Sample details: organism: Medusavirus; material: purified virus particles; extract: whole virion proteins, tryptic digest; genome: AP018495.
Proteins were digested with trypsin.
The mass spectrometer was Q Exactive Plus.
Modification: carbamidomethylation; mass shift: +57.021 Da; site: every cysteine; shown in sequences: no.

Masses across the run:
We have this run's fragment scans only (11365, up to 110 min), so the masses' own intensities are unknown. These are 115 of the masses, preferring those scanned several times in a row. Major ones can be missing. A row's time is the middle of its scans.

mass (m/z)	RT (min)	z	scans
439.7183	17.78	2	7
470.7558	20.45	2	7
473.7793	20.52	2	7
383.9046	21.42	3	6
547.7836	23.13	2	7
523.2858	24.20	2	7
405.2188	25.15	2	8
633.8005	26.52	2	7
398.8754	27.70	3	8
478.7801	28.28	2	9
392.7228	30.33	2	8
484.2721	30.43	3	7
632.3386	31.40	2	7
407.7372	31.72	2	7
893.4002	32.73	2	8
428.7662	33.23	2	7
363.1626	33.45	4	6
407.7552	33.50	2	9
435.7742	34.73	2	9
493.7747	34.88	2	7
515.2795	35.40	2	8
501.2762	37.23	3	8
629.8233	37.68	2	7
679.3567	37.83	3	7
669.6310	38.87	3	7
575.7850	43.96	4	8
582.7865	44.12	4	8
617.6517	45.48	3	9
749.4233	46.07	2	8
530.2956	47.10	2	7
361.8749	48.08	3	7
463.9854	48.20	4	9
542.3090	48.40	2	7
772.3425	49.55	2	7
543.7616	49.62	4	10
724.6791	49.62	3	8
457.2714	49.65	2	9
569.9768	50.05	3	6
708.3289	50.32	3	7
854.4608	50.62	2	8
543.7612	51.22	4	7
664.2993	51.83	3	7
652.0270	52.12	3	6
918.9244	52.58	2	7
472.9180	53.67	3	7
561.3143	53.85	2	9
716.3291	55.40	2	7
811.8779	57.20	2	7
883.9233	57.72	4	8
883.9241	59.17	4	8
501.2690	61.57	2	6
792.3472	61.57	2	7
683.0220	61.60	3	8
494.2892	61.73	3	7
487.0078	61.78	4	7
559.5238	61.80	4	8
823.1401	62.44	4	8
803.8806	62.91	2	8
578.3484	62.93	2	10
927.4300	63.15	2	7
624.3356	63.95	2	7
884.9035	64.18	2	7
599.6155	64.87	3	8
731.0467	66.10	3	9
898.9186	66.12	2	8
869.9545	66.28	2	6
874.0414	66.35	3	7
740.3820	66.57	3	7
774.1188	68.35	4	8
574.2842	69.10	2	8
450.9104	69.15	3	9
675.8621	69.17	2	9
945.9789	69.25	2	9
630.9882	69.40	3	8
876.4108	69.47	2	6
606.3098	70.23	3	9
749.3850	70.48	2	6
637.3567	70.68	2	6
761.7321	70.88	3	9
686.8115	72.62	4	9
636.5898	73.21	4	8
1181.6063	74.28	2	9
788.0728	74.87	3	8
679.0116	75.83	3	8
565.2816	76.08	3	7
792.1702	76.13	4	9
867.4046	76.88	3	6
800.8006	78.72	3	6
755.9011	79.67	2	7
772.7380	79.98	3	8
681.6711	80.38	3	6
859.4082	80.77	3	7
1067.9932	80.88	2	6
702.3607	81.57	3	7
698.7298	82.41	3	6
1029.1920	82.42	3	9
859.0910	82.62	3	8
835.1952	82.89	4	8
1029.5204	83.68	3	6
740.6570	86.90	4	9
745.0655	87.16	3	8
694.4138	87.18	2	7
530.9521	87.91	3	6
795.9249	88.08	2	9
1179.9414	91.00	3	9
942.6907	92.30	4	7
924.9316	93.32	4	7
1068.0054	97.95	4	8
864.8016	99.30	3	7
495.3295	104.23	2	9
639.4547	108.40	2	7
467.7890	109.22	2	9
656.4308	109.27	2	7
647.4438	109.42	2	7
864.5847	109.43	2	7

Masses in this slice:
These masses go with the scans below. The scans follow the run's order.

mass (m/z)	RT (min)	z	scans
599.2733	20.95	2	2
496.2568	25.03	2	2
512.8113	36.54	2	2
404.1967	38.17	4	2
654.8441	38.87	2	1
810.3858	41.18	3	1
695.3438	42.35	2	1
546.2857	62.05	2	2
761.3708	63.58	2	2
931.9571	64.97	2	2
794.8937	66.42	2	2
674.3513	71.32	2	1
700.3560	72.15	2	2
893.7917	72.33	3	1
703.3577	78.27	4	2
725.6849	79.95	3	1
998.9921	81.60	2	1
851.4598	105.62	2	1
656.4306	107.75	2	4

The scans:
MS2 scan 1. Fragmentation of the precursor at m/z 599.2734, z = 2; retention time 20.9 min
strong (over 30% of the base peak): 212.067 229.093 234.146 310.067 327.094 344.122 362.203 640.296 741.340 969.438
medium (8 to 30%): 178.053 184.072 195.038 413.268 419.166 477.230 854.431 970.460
Peak assignments: 234.146 -> y2 +SK; 362.203 -> y4 +GA; 477.230 -> y5 +D; 640.296 -> y6 +Y; 741.340 -> y7 +T; 854.431 -> y8 +L; 969.438 -> y9 +D; 229.093 -> b2 +NN; 344.122 -> b3 +D; 212.067 -> b2-NH3; 327.094 -> b3-NH3
Suggested sequence: NNDLTYDGASK
How sure: 0.99

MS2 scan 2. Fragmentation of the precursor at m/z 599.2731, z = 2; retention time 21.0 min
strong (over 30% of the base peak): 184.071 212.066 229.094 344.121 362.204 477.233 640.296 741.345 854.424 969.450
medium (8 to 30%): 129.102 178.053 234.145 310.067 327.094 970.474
Same precursor as scan 1 and at about the same time. The peaks in common include that scan's b3, y2, y4, y5, y6, y7, y8 and y9.
Peak assignments: 234.145 -> y2 +SK; 362.204 -> y4 +GA; 477.233 -> y5 +D; 640.296 -> y6 +Y; 741.345 -> y7 +T; 854.424 -> y8 +L; 969.450 -> y9 +D; 229.094 -> b2 +NN; 344.121 -> b3 +D; 129.102 -> y1-H2O; 212.066 -> b2-NH3; 327.094 -> b3-NH3
Suggested sequence: NNDLTYDGASK
How sure: 0.99

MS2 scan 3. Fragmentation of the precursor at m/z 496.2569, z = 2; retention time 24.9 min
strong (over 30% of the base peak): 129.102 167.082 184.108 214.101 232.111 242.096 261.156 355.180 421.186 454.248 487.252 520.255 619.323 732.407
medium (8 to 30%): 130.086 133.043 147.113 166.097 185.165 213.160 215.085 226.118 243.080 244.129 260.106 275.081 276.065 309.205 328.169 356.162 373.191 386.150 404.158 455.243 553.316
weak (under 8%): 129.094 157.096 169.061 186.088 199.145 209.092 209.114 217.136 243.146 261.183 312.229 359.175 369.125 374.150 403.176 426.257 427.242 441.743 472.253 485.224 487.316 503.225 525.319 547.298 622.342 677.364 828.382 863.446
Peak assignments: 147.113 -> y1 +K; 261.156 -> y2 +N; 421.186 -> y3 +C; 520.255 -> y4 +V; 619.323 -> y5 +V; 732.407 -> y6 +I; 863.446 -> y7 +M; 260.106 -> b2 +QM; 373.191 -> b3 +I; 472.253 -> b4 +V; 129.102 -> y1-H2O; 130.086 -> y1-NH3; 243.146 -> y2-H2O; 244.129 -> y2-NH3; 403.176 -> y3-H2O; 404.158 -> y3-NH3; 503.225 -> y4-NH3; 242.096 -> b2-H2O; 243.080 -> b2-NH3; 355.180 -> b3-H2O; 356.162 -> b3-NH3; 454.248 -> b4-H2O; 553.316 -> b5-H2O; 828.382 -> b7-NH3; 232.111 -> a2; 487.252 -> p-H2O²⁺; 185.165 -> internal IV-CO; 199.145 -> internal VV; 213.160 -> internal IV; 275.081 -> internal CN; 312.229 -> internal IVV; 359.175 -> internal VVC; 374.150 -> internal VCN; 133.043 -> imm C(cam)
Suggested sequence: QMIVVCNK
How sure: 0.99

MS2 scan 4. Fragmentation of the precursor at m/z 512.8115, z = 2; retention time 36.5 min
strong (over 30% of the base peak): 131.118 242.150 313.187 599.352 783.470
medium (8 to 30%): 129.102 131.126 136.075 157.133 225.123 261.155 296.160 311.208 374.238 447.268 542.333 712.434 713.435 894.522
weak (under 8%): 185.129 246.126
Peak assignments: 261.155 -> y2 +NK; 374.238 -> y3 +L; 542.333 -> y5 +PA; 599.352 -> y6 +G; 712.434 -> y7 +L; 783.470 -> y8 +A; 242.150 -> b2 +LQ; 313.187 -> b3 +A; 129.102 -> y1-H2O; 225.123 -> b2-NH3; 296.160 -> b3-NH3; 157.133 -> internal AL-CO; 185.129 -> internal AL
Suggested sequence: LQALGPALNK
How sure: 0.99

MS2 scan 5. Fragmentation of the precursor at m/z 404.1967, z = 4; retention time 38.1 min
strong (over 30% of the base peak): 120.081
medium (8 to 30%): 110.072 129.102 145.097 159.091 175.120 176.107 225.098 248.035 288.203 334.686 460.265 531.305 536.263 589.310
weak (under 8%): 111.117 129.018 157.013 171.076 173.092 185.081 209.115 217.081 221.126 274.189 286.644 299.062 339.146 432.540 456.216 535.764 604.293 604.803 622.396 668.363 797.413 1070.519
Peak assignments: 175.120 -> y1 +R; 274.189 -> y2 +V; 460.265 -> y3 +W; 531.305 -> y4 +A; 668.363 -> y5 +H; 334.686 -> y5²⁺; 797.413 -> y6 +E; 1070.519 -> y8 +CL; 535.764 -> y8²⁺; 604.293 -> y9²⁺ +H; 221.126 -> a2; 145.097 -> internal TA-CO; 173.092 -> internal TA; 225.098 -> internal SH; 110.072 -> imm H; 120.081 -> imm F; 159.091 -> imm W
Suggested sequence: FTASHCLEHAWVR
How sure: 0.99

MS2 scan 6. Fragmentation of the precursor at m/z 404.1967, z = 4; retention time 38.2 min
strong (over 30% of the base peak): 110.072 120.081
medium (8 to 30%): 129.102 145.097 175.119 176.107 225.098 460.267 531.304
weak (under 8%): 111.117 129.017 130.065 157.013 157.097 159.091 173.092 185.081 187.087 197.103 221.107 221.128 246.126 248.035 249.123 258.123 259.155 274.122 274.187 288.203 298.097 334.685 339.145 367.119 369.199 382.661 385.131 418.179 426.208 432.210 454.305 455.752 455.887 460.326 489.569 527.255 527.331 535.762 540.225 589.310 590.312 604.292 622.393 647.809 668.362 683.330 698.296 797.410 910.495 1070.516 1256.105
Same precursor as scan 5 and at about the same time. Recurring here: that scan's y3, y4, y5, y5²⁺, y6, y8, y8²⁺ and y9²⁺.
Peak assignments: 175.119 -> y1 +R; 274.187 -> y2 +V; 460.267 -> y3 +W; 531.304 -> y4 +A; 668.362 -> y5 +H; 334.685 -> y5²⁺; 797.410 -> y6 +E; 910.495 -> y7 +L; 455.752 -> y7²⁺; 1070.516 -> y8 +C; 535.762 -> y8²⁺; 604.292 -> y9²⁺ +H; 647.809 -> y10²⁺ +S; 432.210 -> y10³⁺; 683.330 -> y11²⁺ +A; 455.887 -> y11³⁺; 489.569 -> y12³⁺ +T; 249.123 -> b2 +FT; 527.255 -> y8-NH3²⁺; 221.128 -> a2; 145.097 -> internal TA-CO; 173.092 -> internal TA; 197.103 -> internal SH-CO; 225.098 -> internal SH; 246.126 -> internal CL-CO; 258.123 -> internal AW; 274.122 -> internal CL; 298.097 -> internal HC; 367.119 -> internal SHC-H2O; 385.131 -> internal SHC; 540.225 -> internal HCLE; 110.072 -> imm H; 120.081 -> imm F; 159.091 -> imm W
Suggested sequence: FTASHCLEHAWVR
How sure: 0.99

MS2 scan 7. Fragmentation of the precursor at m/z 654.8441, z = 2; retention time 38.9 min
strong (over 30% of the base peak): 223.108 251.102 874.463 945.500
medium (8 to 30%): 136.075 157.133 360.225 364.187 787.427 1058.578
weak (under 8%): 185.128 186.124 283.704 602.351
Peak assignments: 360.225 -> y3 +NVK; 602.351 -> y5 +LE; 787.427 -> y7 +GQ; 874.463 -> y8 +S; 945.500 -> y9 +A; 1058.578 -> y10 +I; 251.102 -> b2 +SY; 364.187 -> b3 +I; 223.108 -> a2; 157.133 -> internal IA-CO; 185.128 -> internal IA; 136.075 -> imm Y
Suggested sequence: SYIASGQLENVK
How sure: 0.99

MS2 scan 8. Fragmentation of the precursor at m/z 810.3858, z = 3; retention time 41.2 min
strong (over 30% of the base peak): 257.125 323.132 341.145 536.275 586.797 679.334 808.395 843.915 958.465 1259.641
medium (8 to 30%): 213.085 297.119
Peak assignments: 958.465 -> y8; 536.275 -> y9²⁺ +L; 586.797 -> y10²⁺ +T; 1259.641 -> y11 +S; 808.395 -> y14²⁺ +DQL; 843.915 -> y15²⁺ +A; 213.085 -> b2-H2O; 341.145 -> b3-H2O; 257.125 -> internal QQ
Suggested sequence: ETQQQQADQLSTLSQQHTMAR
How sure: 0.90

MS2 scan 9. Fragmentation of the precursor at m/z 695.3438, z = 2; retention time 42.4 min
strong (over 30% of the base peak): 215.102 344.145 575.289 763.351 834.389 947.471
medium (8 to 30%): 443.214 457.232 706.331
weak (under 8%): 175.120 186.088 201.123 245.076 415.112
Peak assignments: 175.120 -> y1 +R; 575.289 -> y6; 706.331 -> y7 +M; 763.351 -> y8 +G; 834.389 -> y9 +A; 947.471 -> y10 +L; 215.102 -> b2 +VD; 344.145 -> b3 +E; 443.214 -> b4 +V; 186.088 -> internal GAG; 245.076 -> internal DE; 457.232 -> internal DEVL
Suggested sequence: VDEVLAGMGAGNTR
How sure: 0.99

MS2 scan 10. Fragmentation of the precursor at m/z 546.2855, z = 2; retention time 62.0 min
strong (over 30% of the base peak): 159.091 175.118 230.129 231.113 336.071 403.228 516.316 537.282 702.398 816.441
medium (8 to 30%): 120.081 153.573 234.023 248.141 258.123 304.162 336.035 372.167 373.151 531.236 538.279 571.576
Peak assignments: 175.118 -> y1 +R; 304.162 -> y2 +E; 403.228 -> y3 +V; 516.316 -> y4 +L; 702.398 -> y5 +W; 816.441 -> y6 +N; 258.123 -> b2-H2O; 372.167 -> b3-H2O; 373.151 -> b3-NH3; 248.141 -> a2; 537.282 -> p-H2O²⁺; 120.081 -> imm F; 159.091 -> imm W
Suggested sequence: QFNWLVER
How sure: 0.99

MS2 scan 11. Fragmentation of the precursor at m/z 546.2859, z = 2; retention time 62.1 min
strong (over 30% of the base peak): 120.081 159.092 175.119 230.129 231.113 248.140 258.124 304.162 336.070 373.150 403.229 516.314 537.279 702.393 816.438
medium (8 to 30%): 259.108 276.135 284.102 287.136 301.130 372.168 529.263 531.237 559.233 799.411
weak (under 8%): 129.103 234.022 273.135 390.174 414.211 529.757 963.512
Same precursor as scan 10 and at about the same time. The peaks in common include that scan's y1, y2, y3, y4, y5 and y6.
Peak assignments: 175.119 -> y1 +R; 304.162 -> y2 +E; 403.229 -> y3 +V; 516.314 -> y4 +L; 702.393 -> y5 +W; 816.438 -> y6 +N; 963.512 -> y7 +F; 276.135 -> b2 +QF; 390.174 -> b3 +N; 287.136 -> y2-NH3; 799.411 -> y6-NH3; 258.124 -> b2-H2O; 259.108 -> b2-NH3; 372.168 -> b3-H2O; 373.150 -> b3-NH3; 559.233 -> b4-NH3; 248.140 -> a2; 537.279 -> p-H2O²⁺; 273.135 -> internal NW-CO; 301.130 -> internal NW; 414.211 -> internal NWL; 120.081 -> imm F; 159.092 -> imm W
Suggested sequence: QFNWLVER
How sure: 0.99

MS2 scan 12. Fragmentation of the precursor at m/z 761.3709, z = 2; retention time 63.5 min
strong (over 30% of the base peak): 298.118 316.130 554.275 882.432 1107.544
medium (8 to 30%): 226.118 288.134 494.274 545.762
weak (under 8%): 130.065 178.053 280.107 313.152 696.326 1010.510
Peak assignments: 494.274 -> y4; 696.326 -> y6 +SD; 882.432 -> y8 +SV; 1107.544 -> y10 +PQ; 554.275 -> y10²⁺; 316.130 -> b2 +EW; 545.762 -> y10-NH3²⁺; 298.118 -> b2-H2O; 288.134 -> a2; 226.118 -> internal PQ; 313.152 -> internal PQS
Suggested sequence: EWVPQSVSDFTAR
How sure: 0.99

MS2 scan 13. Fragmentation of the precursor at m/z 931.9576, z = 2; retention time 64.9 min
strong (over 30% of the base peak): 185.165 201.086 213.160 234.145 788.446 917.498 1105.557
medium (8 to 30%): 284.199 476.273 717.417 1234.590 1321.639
Peak assignments: 234.145 -> y2 +SK; 476.273 -> y4 +EI; 717.417 -> y7 +GLA; 788.446 -> y8 +A; 917.498 -> y9 +E; 1105.557 -> y11 +GM; 1234.590 -> y12 +E; 1321.639 -> y13 +S; 213.160 -> b2 +VL; 284.199 -> b3 +A; 185.165 -> a2; 201.086 -> internal AE
Suggested sequence: VLAEESEGMEAGLAEISK
How sure: 0.99

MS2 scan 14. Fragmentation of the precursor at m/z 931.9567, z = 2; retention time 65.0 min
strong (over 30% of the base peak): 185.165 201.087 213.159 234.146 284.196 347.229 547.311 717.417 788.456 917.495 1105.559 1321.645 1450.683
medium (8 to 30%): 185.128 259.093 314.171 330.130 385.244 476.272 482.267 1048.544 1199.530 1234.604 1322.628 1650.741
The same precursor as scan 13 and at about the same time. Shared peaks include that scan's y2, y4, y7, y8, y9, y11, y12 and y13.
Peak assignments: 234.146 -> y2 +SK; 347.229 -> y3 +I; 476.272 -> y4 +E; 547.311 -> y5 +A; 717.417 -> y7 +GL; 788.456 -> y8 +A; 917.495 -> y9 +E; 1048.544 -> y10 +M; 1105.559 -> y11 +G; 1234.604 -> y12 +E; 1321.645 -> y13 +S; 1450.683 -> y14 +E; 1650.741 -> y16 +AE; 213.159 -> b2 +VL; 284.196 -> b3 +A; 185.165 -> a2; 185.128 -> internal LA; 201.087 -> internal AE; 259.093 -> internal EE; 314.171 -> internal LAE; 330.130 -> internal AEE
Suggested sequence: VLAEESEGMEAGLAEISK
How sure: 0.99

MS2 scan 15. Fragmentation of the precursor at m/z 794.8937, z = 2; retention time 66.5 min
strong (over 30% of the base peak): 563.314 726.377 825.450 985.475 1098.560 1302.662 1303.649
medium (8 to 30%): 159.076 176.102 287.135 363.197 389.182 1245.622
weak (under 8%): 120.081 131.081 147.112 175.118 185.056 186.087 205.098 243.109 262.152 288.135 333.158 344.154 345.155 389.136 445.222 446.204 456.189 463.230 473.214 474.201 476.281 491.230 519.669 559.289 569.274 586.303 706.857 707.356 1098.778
Peak assignments: 175.118 -> y1 +R; 262.152 -> y2 +S; 363.197 -> y3 +T; 476.281 -> y4 +I; 563.314 -> y5 +S; 726.377 -> y6 +Y; 825.450 -> y7 +V; 985.475 -> y8 +C; 1098.560 -> y9 +L; 1245.622 -> y10 +F; 1302.662 -> y11 +G; 159.076 -> b2 +TG; 287.135 -> b3 +Q; 344.154 -> b4 +G; 491.230 -> b5 +F; 706.857 -> y12-H2O²⁺; 707.356 -> y12-NH3²⁺; 473.214 -> b5-H2O; 474.201 -> b5-NH3; 586.303 -> b6-H2O; 131.081 -> a2; 463.230 -> a5; 186.087 -> internal GQ; 205.098 -> internal GF; 243.109 -> internal GQG; 333.158 -> internal QGF; 120.081 -> imm F
Suggested sequence: TGQGFLCVYSITSR
How sure: 0.99

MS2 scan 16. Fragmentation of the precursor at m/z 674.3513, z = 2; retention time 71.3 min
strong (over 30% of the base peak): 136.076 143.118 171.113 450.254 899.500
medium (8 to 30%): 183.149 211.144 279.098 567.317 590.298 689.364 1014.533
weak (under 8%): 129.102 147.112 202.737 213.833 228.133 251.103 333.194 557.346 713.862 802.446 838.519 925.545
Peak assignments: 147.112 -> y1 +K; 333.194 -> y2 +W; 590.298 -> y4 +QE; 689.364 -> y5 +V; 802.446 -> y6 +L; 899.500 -> y7 +P; 450.254 -> y7²⁺; 1014.533 -> y8 +D; 171.113 -> b2 +GL; 129.102 -> y1-H2O; 143.118 -> a2; 183.149 -> internal PL-CO; 211.144 -> internal PL; 228.133 -> internal VQ; 251.103 -> internal YD-CO; 279.098 -> internal YD; 567.317 -> internal PLVQE; 136.076 -> imm Y
Suggested sequence: GLYDPLVQEWK
How sure: 0.99

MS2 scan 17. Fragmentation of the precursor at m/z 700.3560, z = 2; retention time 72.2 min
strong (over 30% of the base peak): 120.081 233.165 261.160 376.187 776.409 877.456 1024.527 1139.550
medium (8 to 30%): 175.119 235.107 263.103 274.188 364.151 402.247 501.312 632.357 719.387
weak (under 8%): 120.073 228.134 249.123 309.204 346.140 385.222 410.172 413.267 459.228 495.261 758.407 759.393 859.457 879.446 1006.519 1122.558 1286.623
Peak assignments: 175.119 -> y1 +R; 274.188 -> y2 +V; 402.247 -> y3 +Q; 501.312 -> y4 +V; 632.357 -> y5 +M; 719.387 -> y6 +S; 776.409 -> y7 +G; 877.456 -> y8 +T; 1024.527 -> y9 +F; 1139.550 -> y10 +D; 1286.623 -> y11 +F; 261.160 -> b2 +LF; 376.187 -> b3 +D; 385.222 -> y3-NH3; 1006.519 -> y9-H2O; 233.165 -> a2; 228.134 -> internal VQ; 235.107 -> internal FD-CO; 249.123 -> internal FT; 263.103 -> internal FD; 346.140 -> internal DFT-H2O; 364.151 -> internal DFT; 410.172 -> internal FDF; 120.081 -> imm F
Suggested sequence: LFDFTGSMVQVR
How sure: 0.99

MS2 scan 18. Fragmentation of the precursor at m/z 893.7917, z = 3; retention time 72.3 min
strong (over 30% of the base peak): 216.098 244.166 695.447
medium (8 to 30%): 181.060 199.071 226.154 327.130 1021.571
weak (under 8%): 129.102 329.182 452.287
Peak assignments: 244.166 -> y2 +PK; 695.447 -> y7; 1021.571 -> y10 +PND; 216.098 -> b2 +SQ; 329.182 -> b3 +L; 129.102 -> y1-H2O; 226.154 -> y2-H2O; 199.071 -> b2-NH3; 327.130 -> internal PND; 452.287 -> internal PALAV
Suggested sequence: SQLSTIYEDSLKEYPNDPALAVPK picked at isotope +1
How sure: 0.60
Alternative assignments: another sequence or form (0.40)

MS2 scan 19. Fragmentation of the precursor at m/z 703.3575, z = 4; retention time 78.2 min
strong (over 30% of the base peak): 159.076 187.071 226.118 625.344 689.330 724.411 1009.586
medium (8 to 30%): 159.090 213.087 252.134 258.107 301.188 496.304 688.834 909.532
Peak assignments: 496.304 -> y4; 625.344 -> y5 +E; 724.411 -> y6 +V; 1009.586 -> y9 +TAL; 187.071 -> b2 +DA; 258.107 -> b3 +A; 159.076 -> a2; 226.118 -> internal PQ
Suggested sequence: DAAPQVAAEVHEAETNPATALVEAIHR
How sure: 0.60
Alternative assignments: another sequence or form (0.40)

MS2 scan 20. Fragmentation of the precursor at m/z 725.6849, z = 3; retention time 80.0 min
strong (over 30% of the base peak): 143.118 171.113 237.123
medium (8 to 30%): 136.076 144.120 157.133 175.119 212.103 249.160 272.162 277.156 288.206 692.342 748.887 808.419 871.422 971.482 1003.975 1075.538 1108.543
Peak assignments: 175.119 -> y1 +R; 288.206 -> y2 +L; 808.419 -> y6; 971.482 -> y7 +Y; 1108.543 -> y8 +H; 692.342 -> y10²⁺ +FQ; 748.887 -> y11²⁺ +I; 171.113 -> b2 +GI; 272.162 -> b3 +T; 143.118 -> a2; 136.076 -> imm Y; 144.120 -> a2 isotope
Suggested sequence: GITYDEIFQHYYVEELR
How sure: 0.99

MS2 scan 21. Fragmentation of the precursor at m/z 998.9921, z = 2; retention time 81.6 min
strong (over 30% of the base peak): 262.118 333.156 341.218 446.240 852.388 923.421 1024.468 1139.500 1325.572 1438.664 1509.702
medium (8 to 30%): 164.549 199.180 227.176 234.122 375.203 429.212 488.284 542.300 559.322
Peak assignments: 852.388 -> y7; 923.421 -> y8 +A; 1024.468 -> y9 +T; 1139.500 -> y10 +D; 1325.572 -> y11 +W; 1438.664 -> y12 +L; 1509.702 -> y13 +A; 227.176 -> b2 +LI; 341.218 -> b3 +N; 488.284 -> b4 +F; 559.322 -> b5 +A; 542.300 -> b5-NH3; 199.180 -> a2; 234.122 -> internal NF-CO; 262.118 -> internal NF; 333.156 -> internal NFA; 375.203 -> internal INF; 446.240 -> internal INFA
Suggested sequence: LINFALWDTAGQEEYAR
How sure: 0.99

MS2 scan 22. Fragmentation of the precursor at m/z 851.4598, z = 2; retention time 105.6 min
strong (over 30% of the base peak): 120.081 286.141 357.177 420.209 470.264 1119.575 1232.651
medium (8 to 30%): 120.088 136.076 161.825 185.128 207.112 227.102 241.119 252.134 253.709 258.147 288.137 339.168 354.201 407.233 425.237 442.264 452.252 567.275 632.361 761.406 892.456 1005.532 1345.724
Peak assignments: 420.209 -> y4; 632.361 -> y6 +VL; 761.406 -> y7 +E; 892.456 -> y8 +M; 1005.532 -> y9 +L; 1119.575 -> y10 +N; 1232.651 -> y11 +I; 286.141 -> b3 +DGL; 357.177 -> b4 +A; 470.264 -> b5 +L; 339.168 -> b4-H2O; 452.252 -> b5-H2O; 258.147 -> a3; 442.264 -> a5; 185.128 -> internal LA
Suggested sequence: DGLALINLMEVLSGEK
How sure: 0.99

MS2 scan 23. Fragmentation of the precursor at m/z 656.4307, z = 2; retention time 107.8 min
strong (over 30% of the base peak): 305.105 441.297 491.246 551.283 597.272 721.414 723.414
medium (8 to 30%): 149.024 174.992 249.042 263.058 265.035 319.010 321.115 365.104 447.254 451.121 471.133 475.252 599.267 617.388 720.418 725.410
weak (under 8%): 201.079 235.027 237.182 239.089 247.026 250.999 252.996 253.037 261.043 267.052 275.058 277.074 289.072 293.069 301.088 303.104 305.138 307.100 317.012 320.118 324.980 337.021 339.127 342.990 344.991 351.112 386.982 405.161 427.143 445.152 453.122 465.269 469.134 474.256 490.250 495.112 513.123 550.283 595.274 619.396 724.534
Peak assignments: none made
Suggested sequence: no confident match

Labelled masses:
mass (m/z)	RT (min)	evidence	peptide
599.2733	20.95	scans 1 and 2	NNDLTYDGASK
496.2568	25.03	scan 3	QMIVVCNK
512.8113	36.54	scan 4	LQALGPALNK
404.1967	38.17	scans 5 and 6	FTASHCLEHAWVR
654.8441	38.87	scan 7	SYIASGQLENVK
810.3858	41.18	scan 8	ETQQQQADQLSTLSQQHTMAR
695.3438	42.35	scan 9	VDEVLAGMGAGNTR
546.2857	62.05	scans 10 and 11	QFNWLVER
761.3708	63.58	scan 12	EWVPQSVSDFTAR
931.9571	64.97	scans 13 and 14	VLAEESEGMEAGLAEISK
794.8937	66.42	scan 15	TGQGFLCVYSITSR
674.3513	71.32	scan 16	GLYDPLVQEWK
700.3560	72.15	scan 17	LFDFTGSMVQVR
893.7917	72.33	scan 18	SQLSTIYEDSLKEYPNDPALAVPK picked at isotope +1 (uncertain)
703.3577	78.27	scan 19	DAAPQVAAEVHEAETNPATALVEAIHR (uncertain)
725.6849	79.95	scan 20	GITYDEIFQHYYVEELR
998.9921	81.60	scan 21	LINFALWDTAGQEEYAR
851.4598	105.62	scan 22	DGLALINLMEVLSGEK
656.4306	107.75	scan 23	unlabelled